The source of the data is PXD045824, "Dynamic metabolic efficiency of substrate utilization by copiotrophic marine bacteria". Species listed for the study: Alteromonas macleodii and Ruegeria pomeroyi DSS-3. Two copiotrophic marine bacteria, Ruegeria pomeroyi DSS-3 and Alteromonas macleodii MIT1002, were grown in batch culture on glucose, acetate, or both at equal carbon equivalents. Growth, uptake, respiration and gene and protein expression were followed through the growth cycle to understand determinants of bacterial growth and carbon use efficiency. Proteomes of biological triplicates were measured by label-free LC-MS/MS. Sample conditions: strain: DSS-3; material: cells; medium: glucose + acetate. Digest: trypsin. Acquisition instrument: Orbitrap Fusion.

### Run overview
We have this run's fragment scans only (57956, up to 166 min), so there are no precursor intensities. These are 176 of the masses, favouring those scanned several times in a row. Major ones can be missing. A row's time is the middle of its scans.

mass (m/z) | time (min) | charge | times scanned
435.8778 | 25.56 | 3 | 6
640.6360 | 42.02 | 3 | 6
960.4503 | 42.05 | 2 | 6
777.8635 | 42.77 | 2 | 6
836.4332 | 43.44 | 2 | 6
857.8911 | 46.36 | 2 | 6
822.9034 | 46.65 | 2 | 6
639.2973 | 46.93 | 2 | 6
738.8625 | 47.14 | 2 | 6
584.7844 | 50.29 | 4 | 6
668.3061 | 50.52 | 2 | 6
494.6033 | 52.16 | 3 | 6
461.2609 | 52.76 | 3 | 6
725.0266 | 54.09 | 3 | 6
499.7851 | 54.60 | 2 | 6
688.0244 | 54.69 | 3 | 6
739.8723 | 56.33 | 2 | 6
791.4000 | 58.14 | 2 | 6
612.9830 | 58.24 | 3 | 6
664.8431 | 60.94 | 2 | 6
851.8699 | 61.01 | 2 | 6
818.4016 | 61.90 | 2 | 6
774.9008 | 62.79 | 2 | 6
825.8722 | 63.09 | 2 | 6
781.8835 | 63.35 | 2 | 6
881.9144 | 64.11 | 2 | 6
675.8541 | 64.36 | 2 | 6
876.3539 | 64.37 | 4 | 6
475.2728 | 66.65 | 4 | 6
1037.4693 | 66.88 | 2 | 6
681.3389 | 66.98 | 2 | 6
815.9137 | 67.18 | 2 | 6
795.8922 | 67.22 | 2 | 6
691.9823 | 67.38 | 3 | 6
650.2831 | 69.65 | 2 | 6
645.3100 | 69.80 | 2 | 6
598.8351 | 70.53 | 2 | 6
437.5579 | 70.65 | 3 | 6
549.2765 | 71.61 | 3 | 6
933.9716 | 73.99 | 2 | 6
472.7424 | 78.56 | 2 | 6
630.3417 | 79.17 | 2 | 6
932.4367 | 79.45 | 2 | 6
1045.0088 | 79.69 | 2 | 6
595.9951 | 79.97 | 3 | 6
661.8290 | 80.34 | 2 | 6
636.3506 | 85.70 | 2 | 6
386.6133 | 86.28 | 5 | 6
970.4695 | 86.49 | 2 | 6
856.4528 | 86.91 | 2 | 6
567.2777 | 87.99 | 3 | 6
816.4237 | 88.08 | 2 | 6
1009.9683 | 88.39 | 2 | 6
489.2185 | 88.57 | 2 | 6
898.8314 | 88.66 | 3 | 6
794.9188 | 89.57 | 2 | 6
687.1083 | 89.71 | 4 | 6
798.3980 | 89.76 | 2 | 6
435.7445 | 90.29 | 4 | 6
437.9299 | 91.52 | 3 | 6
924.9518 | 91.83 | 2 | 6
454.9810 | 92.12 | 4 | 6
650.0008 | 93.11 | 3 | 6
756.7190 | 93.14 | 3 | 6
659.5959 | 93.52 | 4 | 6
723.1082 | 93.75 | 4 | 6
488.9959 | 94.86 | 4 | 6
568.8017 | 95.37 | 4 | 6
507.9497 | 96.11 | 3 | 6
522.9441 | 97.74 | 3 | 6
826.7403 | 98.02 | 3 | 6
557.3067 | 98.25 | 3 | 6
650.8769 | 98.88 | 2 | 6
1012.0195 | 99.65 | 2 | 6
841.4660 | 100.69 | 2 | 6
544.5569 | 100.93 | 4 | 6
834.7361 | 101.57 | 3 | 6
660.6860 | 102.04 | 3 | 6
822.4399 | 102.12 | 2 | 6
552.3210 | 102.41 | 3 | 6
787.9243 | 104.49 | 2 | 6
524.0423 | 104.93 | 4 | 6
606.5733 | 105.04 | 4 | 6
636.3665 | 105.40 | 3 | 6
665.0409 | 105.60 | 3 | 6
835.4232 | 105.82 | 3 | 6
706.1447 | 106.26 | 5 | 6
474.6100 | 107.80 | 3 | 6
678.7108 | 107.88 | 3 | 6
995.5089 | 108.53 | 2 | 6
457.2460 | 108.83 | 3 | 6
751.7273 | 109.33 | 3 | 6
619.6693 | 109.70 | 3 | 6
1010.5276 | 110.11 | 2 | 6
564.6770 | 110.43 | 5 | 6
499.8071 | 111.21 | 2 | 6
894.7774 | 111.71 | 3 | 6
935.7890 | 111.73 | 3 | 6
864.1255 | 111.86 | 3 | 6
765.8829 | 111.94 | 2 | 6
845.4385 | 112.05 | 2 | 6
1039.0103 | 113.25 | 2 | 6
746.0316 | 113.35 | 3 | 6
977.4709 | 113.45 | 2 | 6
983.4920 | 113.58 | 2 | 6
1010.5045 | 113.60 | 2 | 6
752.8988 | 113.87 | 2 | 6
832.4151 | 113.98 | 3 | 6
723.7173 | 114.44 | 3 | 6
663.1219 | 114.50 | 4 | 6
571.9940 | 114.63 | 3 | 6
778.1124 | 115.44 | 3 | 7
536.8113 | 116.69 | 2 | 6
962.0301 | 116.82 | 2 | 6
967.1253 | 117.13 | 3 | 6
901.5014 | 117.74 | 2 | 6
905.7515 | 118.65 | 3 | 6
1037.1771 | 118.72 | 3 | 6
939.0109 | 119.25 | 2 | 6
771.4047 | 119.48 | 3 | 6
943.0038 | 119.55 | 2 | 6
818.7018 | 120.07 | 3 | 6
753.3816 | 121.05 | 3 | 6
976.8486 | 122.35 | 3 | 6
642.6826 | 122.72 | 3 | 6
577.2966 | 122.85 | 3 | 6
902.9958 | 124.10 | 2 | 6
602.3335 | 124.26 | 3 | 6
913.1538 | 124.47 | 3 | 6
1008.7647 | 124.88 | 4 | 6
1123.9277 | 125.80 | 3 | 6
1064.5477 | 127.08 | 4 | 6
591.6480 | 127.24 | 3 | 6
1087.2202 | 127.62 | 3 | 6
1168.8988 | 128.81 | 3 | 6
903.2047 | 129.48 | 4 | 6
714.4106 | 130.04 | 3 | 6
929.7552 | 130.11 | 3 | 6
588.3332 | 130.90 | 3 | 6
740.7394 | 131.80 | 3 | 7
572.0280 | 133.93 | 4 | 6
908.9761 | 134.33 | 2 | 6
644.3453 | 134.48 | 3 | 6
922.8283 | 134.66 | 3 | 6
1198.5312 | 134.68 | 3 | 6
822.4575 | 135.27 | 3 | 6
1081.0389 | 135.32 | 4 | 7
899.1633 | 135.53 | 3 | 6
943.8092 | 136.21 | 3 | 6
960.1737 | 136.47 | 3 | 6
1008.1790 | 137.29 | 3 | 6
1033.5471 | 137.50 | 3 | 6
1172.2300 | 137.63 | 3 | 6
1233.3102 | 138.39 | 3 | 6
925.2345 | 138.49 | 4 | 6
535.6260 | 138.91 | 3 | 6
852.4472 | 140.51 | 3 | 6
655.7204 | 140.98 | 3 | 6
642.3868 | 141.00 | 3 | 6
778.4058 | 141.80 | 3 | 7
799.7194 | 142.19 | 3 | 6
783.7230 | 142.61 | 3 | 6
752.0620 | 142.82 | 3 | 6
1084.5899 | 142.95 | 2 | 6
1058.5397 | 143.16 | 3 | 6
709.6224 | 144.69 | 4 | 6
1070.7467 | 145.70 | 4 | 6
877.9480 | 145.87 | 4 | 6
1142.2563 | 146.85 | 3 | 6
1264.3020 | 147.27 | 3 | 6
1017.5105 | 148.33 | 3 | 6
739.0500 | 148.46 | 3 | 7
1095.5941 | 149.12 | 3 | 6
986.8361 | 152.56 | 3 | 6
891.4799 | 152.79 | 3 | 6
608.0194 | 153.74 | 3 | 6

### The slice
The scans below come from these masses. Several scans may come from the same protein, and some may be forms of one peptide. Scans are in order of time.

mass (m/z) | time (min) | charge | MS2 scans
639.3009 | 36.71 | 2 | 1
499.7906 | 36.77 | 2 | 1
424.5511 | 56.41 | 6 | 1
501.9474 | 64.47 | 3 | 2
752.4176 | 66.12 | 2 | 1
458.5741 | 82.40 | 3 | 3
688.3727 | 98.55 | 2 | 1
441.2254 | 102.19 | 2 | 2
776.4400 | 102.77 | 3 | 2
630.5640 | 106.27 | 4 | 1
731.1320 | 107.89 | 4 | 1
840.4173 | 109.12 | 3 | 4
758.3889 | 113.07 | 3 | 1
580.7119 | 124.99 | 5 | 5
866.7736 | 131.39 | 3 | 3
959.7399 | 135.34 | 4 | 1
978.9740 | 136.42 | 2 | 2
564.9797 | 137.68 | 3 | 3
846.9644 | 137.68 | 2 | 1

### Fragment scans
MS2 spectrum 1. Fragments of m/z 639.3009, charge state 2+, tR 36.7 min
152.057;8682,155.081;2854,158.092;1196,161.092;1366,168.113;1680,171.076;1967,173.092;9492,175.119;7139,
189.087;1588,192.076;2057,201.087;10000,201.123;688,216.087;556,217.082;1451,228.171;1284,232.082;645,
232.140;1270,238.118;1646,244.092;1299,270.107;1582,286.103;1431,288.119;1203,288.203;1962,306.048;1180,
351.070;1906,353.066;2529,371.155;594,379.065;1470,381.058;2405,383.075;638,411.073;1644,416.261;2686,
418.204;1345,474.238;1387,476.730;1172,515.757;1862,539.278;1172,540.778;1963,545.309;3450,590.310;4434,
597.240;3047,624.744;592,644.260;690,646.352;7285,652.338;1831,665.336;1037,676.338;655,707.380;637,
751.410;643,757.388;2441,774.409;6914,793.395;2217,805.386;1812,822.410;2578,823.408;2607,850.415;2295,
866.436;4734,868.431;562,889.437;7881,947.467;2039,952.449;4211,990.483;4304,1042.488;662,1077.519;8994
Matches:
- AESTDQTEQLR, probability 99%
Ion assignments: 158.092 is y(1)-NH3 | 161.092 is int ST-CO | 171.076 is int ST-H2O | 173.092 is a(2) | 175.119 is y(1) | 189.087 is int ST | 201.087 is b(2) | 217.082 is int ES | 244.092 is int DQ | 270.107 is b(3)-H2O | 288.119 is b(3) | 288.203 is y(2) | 371.155 is b(4)-H2O | 416.261 is y(3) | 545.309 is y(4) | 646.352 is y(5) | 757.388 is y(6)-NH3 | 774.409 is y(6) | 889.437 is y(7) | 990.483 is y(8) | 1077.519 is y(9)

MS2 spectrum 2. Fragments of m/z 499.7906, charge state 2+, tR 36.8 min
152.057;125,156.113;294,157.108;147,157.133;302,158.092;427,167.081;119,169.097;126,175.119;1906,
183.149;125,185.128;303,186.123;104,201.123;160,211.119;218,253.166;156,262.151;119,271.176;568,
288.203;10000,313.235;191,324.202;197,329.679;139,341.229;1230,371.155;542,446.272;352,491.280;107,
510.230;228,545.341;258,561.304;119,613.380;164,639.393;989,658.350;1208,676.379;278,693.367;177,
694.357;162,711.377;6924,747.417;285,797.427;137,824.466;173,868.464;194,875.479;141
Matches:
- LARPASDIR, probability 99%
Ion assignments: 157.108 is y(1)-H2O | 157.133 is a(2) | 158.092 is y(1)-NH3 | 169.097 is int PA | 175.119 is y(1) | 185.128 is b(2) | 271.176 is y(2)-NH3 | 288.203 is y(2) | 313.235 is a(3) | 324.202 is b(3)-NH3 | 329.679 is y(6)++ | 341.229 is b(3) | 371.155 is int PASD | 491.280 is precursor-NH3++ | 561.304 is y(5) | 658.350 is y(6) | 693.367 is b(7)-H2O | 694.357 is b(7)-NH3 | 711.377 is b(7) | 797.427 is y(7)-NH3 | 824.466 is b(8) | 868.464 is y(8)-NH3

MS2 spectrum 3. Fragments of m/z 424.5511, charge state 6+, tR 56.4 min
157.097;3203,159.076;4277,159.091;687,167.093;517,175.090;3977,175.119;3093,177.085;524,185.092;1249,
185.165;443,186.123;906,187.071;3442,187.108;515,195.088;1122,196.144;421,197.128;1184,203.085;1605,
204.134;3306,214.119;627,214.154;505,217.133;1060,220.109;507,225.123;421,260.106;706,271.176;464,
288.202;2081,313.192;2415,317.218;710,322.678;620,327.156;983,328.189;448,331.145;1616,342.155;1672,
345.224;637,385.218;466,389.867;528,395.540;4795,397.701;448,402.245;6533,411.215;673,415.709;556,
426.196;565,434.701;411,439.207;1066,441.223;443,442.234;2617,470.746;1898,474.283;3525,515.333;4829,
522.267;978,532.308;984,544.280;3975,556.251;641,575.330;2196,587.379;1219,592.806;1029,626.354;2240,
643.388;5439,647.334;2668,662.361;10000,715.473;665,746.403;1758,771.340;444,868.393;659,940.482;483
Matches: unidentified
A peptide near this m/z would explain some peaks: AMQIGGIR/2 at m/z 423.24, with 175.119 is y(1) | 203.085 is b(2) | 288.202 is y(2) | 331.145 is b(3) | 345.224 is y(3) | 402.245 is y(4) | 515.333 is y(5) | 643.388 is y(6)

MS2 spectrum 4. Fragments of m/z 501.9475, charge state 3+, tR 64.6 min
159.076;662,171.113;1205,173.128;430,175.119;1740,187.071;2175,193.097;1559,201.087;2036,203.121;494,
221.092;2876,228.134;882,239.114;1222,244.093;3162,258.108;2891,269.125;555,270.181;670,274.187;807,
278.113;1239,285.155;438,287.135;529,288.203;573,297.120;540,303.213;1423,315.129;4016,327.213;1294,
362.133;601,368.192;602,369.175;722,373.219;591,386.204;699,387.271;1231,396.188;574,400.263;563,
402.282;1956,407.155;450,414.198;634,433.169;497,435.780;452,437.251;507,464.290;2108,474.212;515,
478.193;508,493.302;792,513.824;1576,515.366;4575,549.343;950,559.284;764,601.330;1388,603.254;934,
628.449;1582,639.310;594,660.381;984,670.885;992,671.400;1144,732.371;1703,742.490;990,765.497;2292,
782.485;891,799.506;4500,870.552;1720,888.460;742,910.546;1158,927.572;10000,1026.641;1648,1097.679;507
Matches: unassigned

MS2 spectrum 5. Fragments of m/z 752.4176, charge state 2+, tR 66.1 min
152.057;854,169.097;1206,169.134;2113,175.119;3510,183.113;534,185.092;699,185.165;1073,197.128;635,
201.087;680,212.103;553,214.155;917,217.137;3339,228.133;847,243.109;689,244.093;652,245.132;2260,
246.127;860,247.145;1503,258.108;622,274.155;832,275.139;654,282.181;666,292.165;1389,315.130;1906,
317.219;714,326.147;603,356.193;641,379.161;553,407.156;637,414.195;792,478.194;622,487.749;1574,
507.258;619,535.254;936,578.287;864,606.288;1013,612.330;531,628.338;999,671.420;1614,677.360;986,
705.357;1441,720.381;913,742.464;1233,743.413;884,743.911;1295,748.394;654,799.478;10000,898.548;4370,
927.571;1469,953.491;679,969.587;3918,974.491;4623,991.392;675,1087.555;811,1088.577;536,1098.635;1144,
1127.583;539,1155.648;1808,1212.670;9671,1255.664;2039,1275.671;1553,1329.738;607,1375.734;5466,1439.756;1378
Matches:
- KYGGEAVGAGNILVR, probability 99%
Ion assignments: 175.119 is y(1) | 201.087 is int EA | 228.133 is int NI | 243.109 is int AGN | 244.093 is int GGE | 258.108 is int GEA | 274.155 is b(2)-H2O | 275.139 is b(2)-NH3 | 292.165 is b(2) | 315.130 is int GGEA | 356.193 is int AGNI | 407.156 is int YGGE | 507.258 is a(5) | 535.254 is b(5) | 606.288 is b(6) | 671.420 is y(6) | 677.360 is a(7) | 705.357 is b(7) | 742.464 is y(7) | 743.413 is precursor-H2O++ | 743.911 is precursor-NH3++ | 799.478 is y(8) | 898.548 is y(9) | 969.587 is y(10) | 1098.635 is y(11) | 1155.648 is y(12) | 1212.670 is y(13) | 1375.734 is y(14)
Likely co-fragmented peptide: IMLNQTNPSPALPEGERSTAK/3 at m/z 752.05, with 245.132 is b(2) | 748.394 is y(7) | 974.491 is y(9) | 1255.664 is y(12) | 1439.756 is y(14)

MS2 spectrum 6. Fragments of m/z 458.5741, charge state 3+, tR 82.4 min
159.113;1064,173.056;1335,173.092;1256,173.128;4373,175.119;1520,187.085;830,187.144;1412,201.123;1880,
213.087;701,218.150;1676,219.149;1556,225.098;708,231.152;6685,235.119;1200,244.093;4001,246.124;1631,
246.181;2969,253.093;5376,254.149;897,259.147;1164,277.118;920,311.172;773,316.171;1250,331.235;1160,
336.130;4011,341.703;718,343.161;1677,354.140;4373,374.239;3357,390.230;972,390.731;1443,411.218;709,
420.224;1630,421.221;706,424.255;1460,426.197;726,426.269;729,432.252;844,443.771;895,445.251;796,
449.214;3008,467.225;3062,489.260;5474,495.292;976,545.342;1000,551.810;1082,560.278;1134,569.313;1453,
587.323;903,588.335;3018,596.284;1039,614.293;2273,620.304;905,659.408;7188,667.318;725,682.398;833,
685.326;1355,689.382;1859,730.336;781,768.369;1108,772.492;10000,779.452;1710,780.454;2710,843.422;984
Matches:
- DHTIFATVDGAVK, probability 99%
Ion assignments: 159.113 is y(3)++ | 225.098 is a(2) | 244.093 is int DGA | 246.181 is y(2) | 253.093 is b(2) | 336.130 is b(3)-H2O | 343.161 is int VDGA | 354.140 is b(3) | 374.239 is y(4) | 449.214 is b(4)-H2O | 467.225 is b(4) | 588.335 is y(6) | 596.284 is b(5)-H2O | 614.293 is b(5) | 667.318 is b(6)-H2O | 685.326 is b(6) | 689.382 is y(7) | 768.369 is b(7)-H2O

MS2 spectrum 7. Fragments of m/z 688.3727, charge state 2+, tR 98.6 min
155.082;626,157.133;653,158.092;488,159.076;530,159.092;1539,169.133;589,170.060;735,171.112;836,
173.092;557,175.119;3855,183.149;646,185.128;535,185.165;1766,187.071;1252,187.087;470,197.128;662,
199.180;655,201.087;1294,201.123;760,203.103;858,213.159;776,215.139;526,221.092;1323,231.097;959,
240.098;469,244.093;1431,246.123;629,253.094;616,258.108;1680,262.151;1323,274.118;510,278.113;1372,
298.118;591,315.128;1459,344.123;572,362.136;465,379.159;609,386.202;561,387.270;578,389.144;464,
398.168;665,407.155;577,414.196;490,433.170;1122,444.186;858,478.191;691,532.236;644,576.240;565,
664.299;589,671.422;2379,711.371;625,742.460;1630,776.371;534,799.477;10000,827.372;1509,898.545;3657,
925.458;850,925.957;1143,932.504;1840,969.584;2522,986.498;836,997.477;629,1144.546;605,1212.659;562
Against scan 5, the neutral mass is about 128.09 Da lighter. The peaks in common include scan 5's y(1), y(6), y(7), y(8), y(9), y(10) and y(13). Moved by the same mass: that scan's b(5) to 407.155 (b(4) here), b(6) to 478.191 (b(5) here).
Matches:
- YGGEAVGAGNILVR, probability 99%
Ion assignments: 158.092 is y(1)-NH3 | 159.076 is int GE-CO | 171.112 is int AV | 173.092 is int EA-CO | 175.119 is y(1) | 185.165 is int LV-CO | 187.071 is int GE | 201.087 is int EA | 213.159 is int LV | 221.092 is b(2) | 240.098 is int GEA-H2O | 244.093 is int GGE | 258.108 is int GEA | 278.113 is b(3) | 315.128 is int GGEA | 379.159 is a(4) | 387.270 is y(3) | 389.144 is b(4)-H2O | 407.155 is b(4) | 478.191 is b(5) | 671.422 is y(6) | 742.460 is y(7) | 799.477 is y(8) | 898.545 is y(9) | 969.584 is y(10) | 1212.659 is y(13)

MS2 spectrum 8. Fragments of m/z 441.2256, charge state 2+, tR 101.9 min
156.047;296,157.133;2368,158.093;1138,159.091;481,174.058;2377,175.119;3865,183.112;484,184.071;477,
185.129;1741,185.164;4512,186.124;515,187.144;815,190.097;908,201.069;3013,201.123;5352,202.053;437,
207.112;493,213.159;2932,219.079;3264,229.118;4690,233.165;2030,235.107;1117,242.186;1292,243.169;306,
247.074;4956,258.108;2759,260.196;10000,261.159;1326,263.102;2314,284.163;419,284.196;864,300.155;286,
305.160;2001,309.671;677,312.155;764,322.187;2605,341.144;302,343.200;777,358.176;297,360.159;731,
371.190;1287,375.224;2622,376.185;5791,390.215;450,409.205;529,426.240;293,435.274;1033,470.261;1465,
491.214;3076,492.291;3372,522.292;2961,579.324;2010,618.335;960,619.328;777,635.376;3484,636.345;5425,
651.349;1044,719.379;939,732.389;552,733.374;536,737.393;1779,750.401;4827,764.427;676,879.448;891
Matches:
- MDLFDLK, probability 99%
Ion assignments: 219.079 is a(2) | 242.186 is y(2)-H2O | 243.169 is y(2)-NH3 | 247.074 is b(2) | 260.196 is y(2) | 360.159 is b(3) | 375.224 is y(3) | 376.185 is int DLF | 491.214 is int DLFD | 522.292 is y(4) | 635.376 is y(5) | 732.389 is y(6)-H2O | 733.374 is y(6)-NH3 | 750.401 is y(6)
Likely co-fragmented peptide: VLAADLTGSGLFR/3 at m/z 440.58, with 175.119 is y(1) | 213.159 is b(2) | 284.196 is b(3) | 322.187 is y(2) | 435.274 is y(3) | 470.261 is b(5) | 492.291 is y(4) | 579.324 is y(5) | 636.345 is y(6) | 737.393 is y(7)

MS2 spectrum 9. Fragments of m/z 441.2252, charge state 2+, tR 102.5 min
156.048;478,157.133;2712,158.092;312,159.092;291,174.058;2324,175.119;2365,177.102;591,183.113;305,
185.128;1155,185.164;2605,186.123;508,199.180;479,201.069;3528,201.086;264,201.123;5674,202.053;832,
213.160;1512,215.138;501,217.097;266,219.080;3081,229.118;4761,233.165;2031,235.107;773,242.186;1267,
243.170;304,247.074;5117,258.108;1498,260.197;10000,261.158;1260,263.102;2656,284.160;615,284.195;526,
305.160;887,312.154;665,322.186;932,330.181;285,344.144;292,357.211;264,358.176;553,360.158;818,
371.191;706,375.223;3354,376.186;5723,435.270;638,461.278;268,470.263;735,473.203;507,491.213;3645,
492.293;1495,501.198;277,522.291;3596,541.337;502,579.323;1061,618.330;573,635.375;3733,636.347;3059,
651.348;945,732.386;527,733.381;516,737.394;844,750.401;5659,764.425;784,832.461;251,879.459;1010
The same precursor as scan 8. The peaks in common include that scan's b(2), b(3), y(2), y(3), y(4), y(5) and y(6).
Matches:
- MDLFDLK, probability 99%
Ion assignments: 219.080 is a(2) | 242.186 is y(2)-H2O | 243.170 is y(2)-NH3 | 247.074 is b(2) | 260.197 is y(2) | 357.211 is y(3)-H2O | 360.158 is b(3) | 375.223 is y(3) | 376.186 is int DLF | 491.213 is int DLFD | 522.291 is y(4) | 635.375 is y(5) | 732.386 is y(6)-H2O | 733.381 is y(6)-NH3 | 750.401 is y(6)
Likely co-fragmented peptide: VLAADLTGSGLFR/3 at m/z 440.58, with 175.119 is y(1) | 213.160 is b(2) | 284.195 is b(3) | 322.186 is y(2) | 435.270 is y(3) | 470.263 is b(5) | 492.293 is y(4) | 579.323 is y(5) | 636.347 is y(6) | 737.394 is y(7)

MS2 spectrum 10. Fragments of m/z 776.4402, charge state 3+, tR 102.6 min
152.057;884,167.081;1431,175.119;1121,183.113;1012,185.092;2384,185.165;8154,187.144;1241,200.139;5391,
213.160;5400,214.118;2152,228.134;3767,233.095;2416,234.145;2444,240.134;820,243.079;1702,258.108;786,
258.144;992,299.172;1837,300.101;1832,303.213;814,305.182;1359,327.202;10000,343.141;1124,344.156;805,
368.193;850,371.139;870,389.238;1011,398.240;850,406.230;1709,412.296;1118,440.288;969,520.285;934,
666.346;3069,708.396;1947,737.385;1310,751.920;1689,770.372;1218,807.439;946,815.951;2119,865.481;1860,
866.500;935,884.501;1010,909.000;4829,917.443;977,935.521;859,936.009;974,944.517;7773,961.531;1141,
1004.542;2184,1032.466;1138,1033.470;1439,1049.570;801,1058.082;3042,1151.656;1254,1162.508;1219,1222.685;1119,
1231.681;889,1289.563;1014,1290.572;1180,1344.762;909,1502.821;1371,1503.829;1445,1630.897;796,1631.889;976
Matches:
- IVNIASVQSALARPGIAPYTASK, probability 99%
Ion assignments: 185.165 is a(2) | 200.139 is int NI-CO | 213.160 is b(2) | 214.118 is int VN | 228.134 is int NI | 234.145 is y(2) | 240.134 is int ASV-H2O | 258.144 is int ASV | 299.172 is int NIA | 305.182 is y(3) | 327.202 is b(3) | 398.240 is int VNIA | 406.230 is y(4) | 440.288 is b(4) | 666.346 is y(6) | 708.396 is y(14)++ | 737.385 is y(7) | 751.920 is y(15)++ | 807.439 is y(16)-NH3++ | 815.951 is y(16)++ | 865.481 is y(17)++ | 909.000 is y(18)++ | 935.521 is y(19)-H2O++ | 936.009 is y(19)-NH3++ | 944.517 is y(19)++ | 1004.542 is y(10) | 1049.570 is y(21)-NH3++ | 1058.082 is y(21)++ | 1231.681 is y(12) | 1344.762 is y(13) | 1502.821 is y(15) | 1503.829 is y(15) M+1 | 1630.897 is y(16) | 1631.889 is y(16) M+1
Likely co-fragmented peptide: EMGAEDFSYMLEK/2 at m/z 775.33, with 389.238 is y(3) | 770.372 is y(6) | 917.443 is y(7) | 1032.466 is y(8)

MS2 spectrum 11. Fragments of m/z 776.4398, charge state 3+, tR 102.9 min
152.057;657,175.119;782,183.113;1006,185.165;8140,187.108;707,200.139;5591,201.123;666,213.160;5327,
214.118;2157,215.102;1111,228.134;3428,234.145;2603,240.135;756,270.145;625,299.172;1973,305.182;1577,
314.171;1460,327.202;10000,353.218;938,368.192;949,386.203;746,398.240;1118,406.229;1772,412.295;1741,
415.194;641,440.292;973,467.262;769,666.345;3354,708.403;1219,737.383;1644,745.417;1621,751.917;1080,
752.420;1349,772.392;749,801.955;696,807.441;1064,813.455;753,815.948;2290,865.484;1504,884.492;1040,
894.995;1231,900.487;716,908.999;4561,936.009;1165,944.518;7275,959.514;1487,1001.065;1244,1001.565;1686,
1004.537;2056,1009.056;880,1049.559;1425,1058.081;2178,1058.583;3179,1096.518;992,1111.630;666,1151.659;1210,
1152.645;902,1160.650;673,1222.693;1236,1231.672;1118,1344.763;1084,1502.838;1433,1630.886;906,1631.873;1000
Same precursor as scan 10 and at about the same time. The peaks in common include that scan's y(15), y(15)++, y(16), y(16)++, y(17)++, y(18)++, y(19)++ and y(21)++.
Matches:
- IVNIASVQSALARPGIAPYTASK, probability 99%
Ion assignments: 185.165 is a(2) | 187.108 is int SV | 200.139 is int NI-CO | 213.160 is b(2) | 214.118 is int VN | 228.134 is int NI | 234.145 is y(2) | 299.172 is int NIA | 305.182 is y(3) | 327.202 is b(3) | 386.203 is int NIAS | 398.240 is int VNIA | 406.229 is y(4) | 666.345 is y(6) | 708.403 is y(14)++ | 737.383 is y(7) | 751.917 is y(15)++ | 752.420 is y(15)++ M+1 | 807.441 is y(16)-NH3++ | 815.948 is y(16)++ | 865.484 is y(17)++ | 900.487 is y(18)-NH3++ | 908.999 is y(18)++ | 936.009 is y(19)-NH3++ | 944.518 is y(19)++ | 1001.065 is y(20)++ | 1001.565 is y(20)++ M+1 | 1004.537 is y(10) | 1049.559 is y(21)-NH3++ | 1058.081 is y(21)++ | 1058.583 is y(21)++ M+1 | 1160.650 is y(11) | 1231.672 is y(12) | 1344.763 is y(13) | 1502.838 is y(15) | 1630.886 is y(16)

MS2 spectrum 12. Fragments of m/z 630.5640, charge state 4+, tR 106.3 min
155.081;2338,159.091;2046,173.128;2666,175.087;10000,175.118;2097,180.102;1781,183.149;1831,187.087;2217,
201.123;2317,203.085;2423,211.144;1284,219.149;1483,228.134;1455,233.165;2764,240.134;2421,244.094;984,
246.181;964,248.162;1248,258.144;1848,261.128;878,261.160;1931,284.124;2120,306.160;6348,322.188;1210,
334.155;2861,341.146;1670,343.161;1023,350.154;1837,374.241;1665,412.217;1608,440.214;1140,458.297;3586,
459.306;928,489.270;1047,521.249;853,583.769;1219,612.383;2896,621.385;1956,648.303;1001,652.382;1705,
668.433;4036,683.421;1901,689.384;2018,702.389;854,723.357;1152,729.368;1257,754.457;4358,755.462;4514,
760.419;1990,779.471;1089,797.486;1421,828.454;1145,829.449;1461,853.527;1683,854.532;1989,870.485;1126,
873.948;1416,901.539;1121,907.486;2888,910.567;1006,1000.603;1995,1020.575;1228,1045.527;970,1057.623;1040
Against scan 6, this peptide measures about 1145.53 Da heavier. Shared peaks include that scan's y(2), y(4) and y(7).
Matches:
- FWPGEGVGMGKDHTIFATVDGAVK, probability 90%
Ion assignments: 159.091 is immonium W | 228.134 is int GAV | 244.094 is int GEG | 246.181 is y(2) | 284.124 is int PGE | 306.160 is a(2) | 334.155 is b(2) | 341.146 is int PGEG | 343.161 is int GEGV | 374.241 is y(4) | 440.214 is int PGEGV | 489.270 is y(5) | 689.384 is y(7) | 729.368 is y(22)+++ | 760.419 is y(8) | 873.948 is y(17)++ | 907.486 is y(9) | 1020.575 is y(10)
Likely co-fragmented peptide: GSLFVAAPLGLGR/2 at m/z 629.37, with 175.118 is y(1) | 258.144 is b(3) | 612.383 is y(6) | 683.421 is y(7) | 754.457 is y(8) | 853.527 is y(9)

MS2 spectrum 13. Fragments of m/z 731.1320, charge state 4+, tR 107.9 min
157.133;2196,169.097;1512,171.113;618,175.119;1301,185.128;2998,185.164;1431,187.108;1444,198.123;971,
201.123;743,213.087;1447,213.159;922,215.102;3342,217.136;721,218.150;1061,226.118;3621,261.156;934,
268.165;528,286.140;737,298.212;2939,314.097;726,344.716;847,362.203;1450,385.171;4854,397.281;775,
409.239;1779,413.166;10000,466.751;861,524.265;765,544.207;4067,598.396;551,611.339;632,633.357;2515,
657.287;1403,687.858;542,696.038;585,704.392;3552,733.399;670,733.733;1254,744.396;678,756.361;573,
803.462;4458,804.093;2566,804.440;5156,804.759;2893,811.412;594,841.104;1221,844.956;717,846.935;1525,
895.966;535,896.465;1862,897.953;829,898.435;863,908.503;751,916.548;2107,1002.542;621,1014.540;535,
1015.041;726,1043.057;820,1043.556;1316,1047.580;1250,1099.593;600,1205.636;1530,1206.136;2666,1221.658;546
Matches:
- VDAPQPDIGPDKSLLLVDDDEPFLRR via the M+1 peak, probability 90%
Ion assignments: 175.119 is y(1) | 187.108 is a(2) | 215.102 is b(2) | 286.140 is b(3) | 344.716 is y(5)++ | 409.239 is y(6)++ | 466.751 is y(7)++ | 524.265 is y(8)++ | 687.858 is y(11)++ | 733.399 is y(19)+++ | 733.733 is y(19)+++ M+1 | 744.396 is y(12)++ | 804.093 is y(21)+++ | 908.503 is y(15)++ | 1014.540 is y(17)++ | 1015.041 is y(17)++ M+1 | 1043.057 is y(18)++ | 1043.556 is y(18)++ M+1 | 1099.593 is y(19)++ | 1205.636 is y(21)++ | 1206.136 is y(21)++ M+1

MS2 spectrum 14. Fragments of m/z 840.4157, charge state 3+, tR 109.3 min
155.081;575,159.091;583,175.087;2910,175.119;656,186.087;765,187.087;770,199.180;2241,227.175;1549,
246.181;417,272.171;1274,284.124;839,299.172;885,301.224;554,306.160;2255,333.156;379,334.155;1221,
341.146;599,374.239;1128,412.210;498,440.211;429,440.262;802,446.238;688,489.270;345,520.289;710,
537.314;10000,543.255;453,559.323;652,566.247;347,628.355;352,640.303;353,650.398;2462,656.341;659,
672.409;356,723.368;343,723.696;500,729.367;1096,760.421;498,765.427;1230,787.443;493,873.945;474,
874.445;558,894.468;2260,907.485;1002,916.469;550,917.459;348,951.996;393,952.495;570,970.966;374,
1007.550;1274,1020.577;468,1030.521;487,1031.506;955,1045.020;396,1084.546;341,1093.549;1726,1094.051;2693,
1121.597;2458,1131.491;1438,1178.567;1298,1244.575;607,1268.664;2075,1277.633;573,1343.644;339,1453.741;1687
The same neutral mass as scan 12, in a different charge state, but 3 min later. Recurring here: scan 12's y(2), y(4), y(5), y(8), y(9), y(10), y(17)++ and y(22)+++.
Matches:
- FWPGEGVGMGKDHTIFATVDGAVK, probability 90%
Ion assignments: 159.091 is immonium W | 246.181 is y(2) | 306.160 is a(2) | 334.155 is b(2) | 374.239 is y(4) | 489.270 is y(5) | 729.367 is y(22)+++ | 760.421 is y(8) | 873.945 is y(17)++ | 874.445 is y(17)++ M+1 | 907.485 is y(9) | 951.996 is y(19)++ | 952.495 is y(19)++ M+1 | 1020.577 is y(10) | 1045.020 is y(21)++ | 1084.546 is y(22)-H2O++ | 1093.549 is y(22)++ | 1094.051 is y(22)++ M+1 | 1178.567 is b(23)-NH3++

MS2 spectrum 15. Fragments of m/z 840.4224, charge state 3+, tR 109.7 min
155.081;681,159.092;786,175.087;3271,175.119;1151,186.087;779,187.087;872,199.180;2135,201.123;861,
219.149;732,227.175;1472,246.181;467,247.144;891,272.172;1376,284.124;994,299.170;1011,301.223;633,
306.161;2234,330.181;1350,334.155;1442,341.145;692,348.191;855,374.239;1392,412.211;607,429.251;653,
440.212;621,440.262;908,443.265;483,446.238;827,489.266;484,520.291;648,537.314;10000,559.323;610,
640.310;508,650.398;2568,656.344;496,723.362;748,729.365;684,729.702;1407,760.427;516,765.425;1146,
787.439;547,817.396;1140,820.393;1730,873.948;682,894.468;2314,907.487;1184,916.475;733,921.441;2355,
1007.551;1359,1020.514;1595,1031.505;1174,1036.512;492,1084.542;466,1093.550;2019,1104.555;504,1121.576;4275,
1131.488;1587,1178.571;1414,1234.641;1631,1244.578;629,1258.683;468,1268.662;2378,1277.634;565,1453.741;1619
Same neutral mass as scan 12, in a different charge state, but 3 min later. The peaks in common include that scan's b(2), y(2), y(4), y(5), y(8), y(9), y(17)++ and y(22)+++.
Matches:
- FWPGEGVGMGKDHTIFATVDGAVK, probability 90%
Ion assignments: 159.092 is immonium W | 246.181 is y(2) | 306.161 is a(2) | 334.155 is b(2) | 374.239 is y(4) | 489.266 is y(5) | 729.365 is y(22)+++ | 729.702 is y(22)+++ M+1 | 760.427 is y(8) | 873.948 is y(17)++ | 907.487 is y(9) | 1036.512 is y(21)-NH3++ | 1084.542 is y(22)-H2O++ | 1093.550 is y(22)++ | 1178.571 is b(23)-NH3++ | 1258.683 is y(12)
Likely co-fragmented peptide: ILGQFNLEDIPPAPR/2 at m/z 840.46, with 175.119 is y(1) | 227.175 is b(2) | 272.172 is y(2) | 440.262 is y(4) | 537.314 is y(5) | 559.323 is b(5) | 650.398 is y(6) | 765.425 is y(7) | 894.468 is y(8) | 1007.551 is y(9) | 1268.662 is y(11) | 1453.741 is y(13)

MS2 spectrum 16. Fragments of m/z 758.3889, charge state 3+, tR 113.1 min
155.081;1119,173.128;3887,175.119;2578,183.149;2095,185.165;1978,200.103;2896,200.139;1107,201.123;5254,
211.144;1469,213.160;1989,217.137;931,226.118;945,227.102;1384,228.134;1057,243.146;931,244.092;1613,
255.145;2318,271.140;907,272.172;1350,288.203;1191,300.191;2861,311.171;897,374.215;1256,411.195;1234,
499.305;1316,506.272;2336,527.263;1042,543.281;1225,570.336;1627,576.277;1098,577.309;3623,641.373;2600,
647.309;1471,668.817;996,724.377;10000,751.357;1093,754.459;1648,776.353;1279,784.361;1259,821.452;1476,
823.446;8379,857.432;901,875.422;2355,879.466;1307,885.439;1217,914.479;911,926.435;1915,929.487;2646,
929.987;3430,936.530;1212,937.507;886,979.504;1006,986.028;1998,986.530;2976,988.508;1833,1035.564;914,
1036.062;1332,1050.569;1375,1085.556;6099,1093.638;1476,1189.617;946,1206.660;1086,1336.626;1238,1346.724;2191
Matches:
- AAGAEFLHEPQANIVFASFPR via the M+1 peak, probability 90%
Ion assignments: 175.119 is y(1) | 200.103 is b(3) | 243.146 is a(4) | 255.145 is y(2)-NH3 | 271.140 is b(4) | 272.172 is y(2) | 506.272 is y(4) | 527.263 is int EFLH | 576.277 is b(11)++ | 577.309 is y(5) | 668.817 is b(13)++ | 724.377 is y(6) | 823.446 is y(7) | 926.435 is b(9) | 936.530 is y(8) | 1050.569 is y(9) | 1336.626 is b(13) | 1346.724 is y(12)

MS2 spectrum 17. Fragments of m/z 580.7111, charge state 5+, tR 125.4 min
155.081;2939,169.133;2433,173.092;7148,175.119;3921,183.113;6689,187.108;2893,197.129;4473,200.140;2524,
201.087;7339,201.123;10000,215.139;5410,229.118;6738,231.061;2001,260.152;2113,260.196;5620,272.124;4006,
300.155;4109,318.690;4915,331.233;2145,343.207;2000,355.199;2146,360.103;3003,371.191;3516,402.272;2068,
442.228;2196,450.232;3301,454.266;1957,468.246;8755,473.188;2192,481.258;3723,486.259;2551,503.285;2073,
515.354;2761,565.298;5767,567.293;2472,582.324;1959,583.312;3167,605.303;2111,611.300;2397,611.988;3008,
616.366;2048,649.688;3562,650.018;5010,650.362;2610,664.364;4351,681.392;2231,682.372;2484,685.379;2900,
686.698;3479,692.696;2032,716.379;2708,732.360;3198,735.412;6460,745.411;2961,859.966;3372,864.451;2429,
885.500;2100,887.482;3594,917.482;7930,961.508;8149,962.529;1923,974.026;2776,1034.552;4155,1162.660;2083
Matches: no confident match

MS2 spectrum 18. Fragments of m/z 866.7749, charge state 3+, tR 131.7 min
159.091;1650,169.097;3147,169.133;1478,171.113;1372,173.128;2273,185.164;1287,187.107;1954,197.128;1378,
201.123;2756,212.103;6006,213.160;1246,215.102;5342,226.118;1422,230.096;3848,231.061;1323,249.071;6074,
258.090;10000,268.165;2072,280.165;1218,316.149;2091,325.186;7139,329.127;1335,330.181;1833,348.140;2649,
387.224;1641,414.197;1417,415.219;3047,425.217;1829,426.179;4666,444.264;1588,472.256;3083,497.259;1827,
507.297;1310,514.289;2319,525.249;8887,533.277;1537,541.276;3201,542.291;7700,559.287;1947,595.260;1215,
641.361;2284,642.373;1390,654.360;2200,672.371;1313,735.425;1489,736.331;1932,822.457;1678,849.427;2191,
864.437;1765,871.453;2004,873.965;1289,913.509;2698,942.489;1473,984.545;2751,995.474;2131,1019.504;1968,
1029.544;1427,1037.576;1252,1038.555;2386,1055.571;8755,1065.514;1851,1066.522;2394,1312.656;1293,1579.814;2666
Matches:
- LSDVVKNDLAPC(cam)PAVPNLFSIVDD, probability 99%
Ion assignments: 173.128 is a(2) | 201.123 is b(2) | 231.061 is y(2)-H2O | 249.071 is y(2) | 268.165 is int PAV | 316.149 is b(3) | 325.186 is int PNL | 329.127 is int APC(cam) | 348.140 is y(3) | 387.224 is a(4) | 414.197 is int NDLA | 415.219 is b(4) | 426.179 is int APC(cam)P | 472.256 is int PNLF | 514.289 is b(5) | 525.249 is int PC(cam)PAV | 559.287 is int PNLFS | 672.371 is int PNLFSI | 871.453 is b(8) | 1019.504 is y(9) | 1038.555 is b(10)-NH3 | 1055.571 is b(10) | 1312.656 is b(12) | 1579.814 is b(15)

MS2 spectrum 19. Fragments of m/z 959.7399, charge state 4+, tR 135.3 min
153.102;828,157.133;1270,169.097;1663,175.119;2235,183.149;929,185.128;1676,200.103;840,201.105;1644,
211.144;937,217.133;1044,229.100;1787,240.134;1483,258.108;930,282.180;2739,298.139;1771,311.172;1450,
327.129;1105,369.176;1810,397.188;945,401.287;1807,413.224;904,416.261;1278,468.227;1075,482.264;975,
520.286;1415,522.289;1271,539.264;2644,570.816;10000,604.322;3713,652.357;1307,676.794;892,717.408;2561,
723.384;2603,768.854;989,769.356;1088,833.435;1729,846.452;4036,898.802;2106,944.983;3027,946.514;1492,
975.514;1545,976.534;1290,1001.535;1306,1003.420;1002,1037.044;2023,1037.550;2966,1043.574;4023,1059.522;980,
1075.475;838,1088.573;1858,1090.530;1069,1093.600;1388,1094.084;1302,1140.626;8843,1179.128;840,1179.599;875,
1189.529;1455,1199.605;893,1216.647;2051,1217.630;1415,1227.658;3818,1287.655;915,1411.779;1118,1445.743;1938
Matches: unidentified
A peptide near this m/z would explain some peaks: VSPNDFSNDVNPFGTAQEIELGMGLAR/3 at m/z 960.12, with 175.119 is y(1) | 416.261 is y(4) | 604.322 is y(6) | 717.408 is y(7) | 846.452 is y(8) | 1075.475 is b(10) | 1088.573 is y(10) | 1445.743 is y(14)

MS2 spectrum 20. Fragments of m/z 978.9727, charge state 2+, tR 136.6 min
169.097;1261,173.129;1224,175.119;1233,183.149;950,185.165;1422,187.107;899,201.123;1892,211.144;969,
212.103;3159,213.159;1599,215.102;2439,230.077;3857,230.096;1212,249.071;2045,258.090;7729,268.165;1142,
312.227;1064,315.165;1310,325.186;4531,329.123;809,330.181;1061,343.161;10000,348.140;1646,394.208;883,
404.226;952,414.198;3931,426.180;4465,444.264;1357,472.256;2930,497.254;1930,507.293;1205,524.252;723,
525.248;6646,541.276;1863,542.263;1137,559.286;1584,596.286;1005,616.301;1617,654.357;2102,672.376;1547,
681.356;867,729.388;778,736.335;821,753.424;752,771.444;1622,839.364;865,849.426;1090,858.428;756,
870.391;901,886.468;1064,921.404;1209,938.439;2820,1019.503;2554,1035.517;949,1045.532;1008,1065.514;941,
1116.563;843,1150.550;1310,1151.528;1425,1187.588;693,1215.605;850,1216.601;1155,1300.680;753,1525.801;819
Relative to scan 18, this peptide measures about 641.37 Da lighter. Shared peaks include that scan's y(2), y(3) and y(9). Moved by the same mass: that scan's b(8) to 230.077 (b(2) here), b(10) to 414.198 (b(4) here), b(15) to 938.439 (b(9) here).
Matches:
- NDLAPC(cam)PAVPNLFSIVDD, probability 90%
Ion assignments: 230.077 is b(2) | 249.071 is y(2) | 268.165 is int PAV | 315.165 is a(3) | 325.186 is int PNL | 343.161 is b(3) | 348.140 is y(3) | 414.198 is b(4) | 426.180 is int APC(cam)P | 472.256 is int PNLF | 525.248 is int PC(cam)PAV | 559.286 is int PNLFS | 839.364 is b(8) | 921.404 is b(9)-NH3 | 938.439 is b(9) | 1019.503 is y(9)

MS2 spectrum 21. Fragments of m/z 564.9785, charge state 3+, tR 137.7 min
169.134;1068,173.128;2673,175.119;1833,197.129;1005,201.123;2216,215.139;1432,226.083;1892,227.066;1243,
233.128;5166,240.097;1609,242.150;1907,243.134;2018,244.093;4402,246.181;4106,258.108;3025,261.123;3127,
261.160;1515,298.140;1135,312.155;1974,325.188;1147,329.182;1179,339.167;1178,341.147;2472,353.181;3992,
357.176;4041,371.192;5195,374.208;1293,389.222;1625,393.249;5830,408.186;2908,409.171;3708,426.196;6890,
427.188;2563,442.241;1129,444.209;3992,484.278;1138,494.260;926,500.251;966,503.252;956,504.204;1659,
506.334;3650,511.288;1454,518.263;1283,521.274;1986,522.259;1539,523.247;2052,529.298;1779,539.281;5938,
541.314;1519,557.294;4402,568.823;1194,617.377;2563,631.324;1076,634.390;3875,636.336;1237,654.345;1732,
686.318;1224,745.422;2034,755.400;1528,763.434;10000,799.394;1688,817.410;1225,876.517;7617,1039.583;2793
Matches:
- QDISLPYLEQLFVK, probability 99%
Ion assignments: 173.128 is int IS-CO | 197.129 is y(3)++ | 201.123 is int IS | 215.139 is int LE-CO | 226.083 is b(2)-H2O | 227.066 is b(2)-NH3 | 233.128 is int PY-CO | 240.097 is int EQ-H2O | 242.150 is int QL | 243.134 is int LE | 244.093 is b(2) | 246.181 is y(2) | 258.108 is int EQ | 261.123 is int PY | 261.160 is int LF | 329.182 is a(3) | 339.167 is b(3)-H2O | 353.181 is int LEQ-H2O | 357.176 is b(3) | 371.192 is int LEQ | 374.208 is int LPY | 393.249 is y(3) | 426.196 is b(4)-H2O | 444.209 is b(4) | 484.278 is int LEQL | 503.252 is int PYLE | 506.334 is y(4) | 511.288 is y(8)-H2O++ | 518.263 is int EQLF | 529.298 is a(5) | 539.281 is b(5)-H2O | 557.294 is b(5) | 568.823 is y(9)++ | 634.390 is y(5) | 636.336 is b(6)-H2O | 654.345 is b(6) | 745.422 is y(6)-H2O | 763.434 is y(6) | 799.394 is b(7)-H2O | 817.410 is b(7) | 876.517 is y(7) | 1039.583 is y(8)

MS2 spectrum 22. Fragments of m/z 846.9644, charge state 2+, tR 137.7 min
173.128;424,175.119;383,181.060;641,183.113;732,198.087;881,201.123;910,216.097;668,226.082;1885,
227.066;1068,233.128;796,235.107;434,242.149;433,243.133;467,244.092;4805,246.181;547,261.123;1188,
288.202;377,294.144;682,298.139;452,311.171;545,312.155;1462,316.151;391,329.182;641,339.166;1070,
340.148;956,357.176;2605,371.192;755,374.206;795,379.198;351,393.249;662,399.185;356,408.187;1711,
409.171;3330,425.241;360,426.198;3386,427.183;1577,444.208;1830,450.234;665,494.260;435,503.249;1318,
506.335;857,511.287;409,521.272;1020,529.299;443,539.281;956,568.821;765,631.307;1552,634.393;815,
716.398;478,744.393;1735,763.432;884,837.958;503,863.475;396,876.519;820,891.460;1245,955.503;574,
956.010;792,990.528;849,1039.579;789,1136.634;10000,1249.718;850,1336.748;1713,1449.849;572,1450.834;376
The same neutral mass as scan 21, in a different charge state and at about the same time. Shared peaks include scan 21's y(2), y(3), y(4), y(5), y(6), y(7), y(8) and y(9)++.
Matches:
- QDISLPYLEQLFVK, probability 99%
Ion assignments: 173.128 is int IS-CO | 183.113 is int IS-H2O | 201.123 is int IS | 216.097 is a(2) | 226.082 is b(2)-H2O | 227.066 is b(2)-NH3 | 233.128 is int PY-CO | 242.149 is int QL | 243.133 is int LE | 244.092 is b(2) | 246.181 is y(2) | 261.123 is int PY | 298.139 is int DIS-H2O | 316.151 is int DIS | 329.182 is a(3) | 339.166 is b(3)-H2O | 340.148 is b(3)-NH3 | 357.176 is b(3) | 371.192 is int LEQ | 374.206 is int LPY | 393.249 is y(3) | 426.198 is b(4)-H2O | 427.183 is b(4)-NH3 | 444.208 is b(4) | 503.249 is int PYLE | 506.335 is y(4) | 511.287 is y(8)-H2O++ | 539.281 is b(5)-H2O | 568.821 is y(9)++ | 631.307 is int PYLEQ | 634.393 is y(5) | 744.393 is int PYLEQL | 763.432 is y(6) | 837.958 is precursor-H2O++ | 876.519 is y(7) | 1039.579 is y(8) | 1136.634 is y(9) | 1249.718 is y(10) | 1336.748 is y(11)

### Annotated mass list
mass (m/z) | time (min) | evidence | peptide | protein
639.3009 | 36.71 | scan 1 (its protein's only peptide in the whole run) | AESTDQTEQLR | Transcriptional regulator, MarR family (Q5LTF6) (rests on one peptide)
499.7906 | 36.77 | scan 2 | LARPASDIR | Iron-sulfur cluster assembly transcription factor IscR, putative (Q5LRU9)
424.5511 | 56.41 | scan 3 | no label | -
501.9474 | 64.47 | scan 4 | no label | -
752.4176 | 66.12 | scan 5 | KYGGEAVGAGNILVR | rpmA
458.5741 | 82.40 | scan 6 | DHTIFATVDGAVK | rpmA
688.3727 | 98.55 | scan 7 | YGGEAVGAGNILVR | rpmA
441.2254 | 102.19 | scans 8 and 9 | MDLFDLK | idnO
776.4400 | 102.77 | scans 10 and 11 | IVNIASVQSALARPGIAPYTASK | idnO
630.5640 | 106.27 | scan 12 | FWPGEGVGMGKDHTIFATVDGAVK | rpmA
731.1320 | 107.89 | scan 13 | VDAPQPDIGPDKSLLLVDDDEPFLRR via the M+1 peak | regA
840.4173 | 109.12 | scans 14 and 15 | FWPGEGVGMGKDHTIFATVDGAVK | rpmA
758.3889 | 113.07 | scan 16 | AAGAEFLHEPQANIVFASFPR via the M+1 peak | L-threonine aldolase, low-specificity, putative (Q5LNP7)
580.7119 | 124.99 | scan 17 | no label | -
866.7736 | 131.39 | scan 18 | LSDVVKNDLAPC(cam)PAVPNLFSIVDD | Iron-sulfur cluster assembly transcription factor IscR, putative (Q5LRU9)
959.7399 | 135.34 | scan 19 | no label | -
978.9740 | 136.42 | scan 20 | NDLAPC(cam)PAVPNLFSIVDD | Iron-sulfur cluster assembly transcription factor IscR, putative (Q5LRU9)
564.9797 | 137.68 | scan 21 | QDISLPYLEQLFVK | Iron-sulfur cluster assembly transcription factor IscR, putative (Q5LRU9)
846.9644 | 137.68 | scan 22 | QDISLPYLEQLFVK | Iron-sulfur cluster assembly transcription factor IscR, putative (Q5LRU9)

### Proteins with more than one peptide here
- Scans 2, 18, 20, 21 and 22: 4 peptides of Iron-sulfur cluster assembly transcription factor IscR, putative (SPO2025, Q5LRU9). These scans cover residues 35-48, 67-75 and 129-152 of its 152 residues.
- Scans 5, 6, 7, 12, 14 and 15: 4 peptides of Large ribosomal subunit protein bL27 (rpmA, Q5LRY1). These scans cover residues 25-39 and 45-68 of its 89 residues.
- Scans 8, 9, 10 and 11: 2 peptides of Gluconate 5-dehydrogenase (idnO, Q5LQS1). These scans cover residues 1-7 and 139-161 of its 253 residues.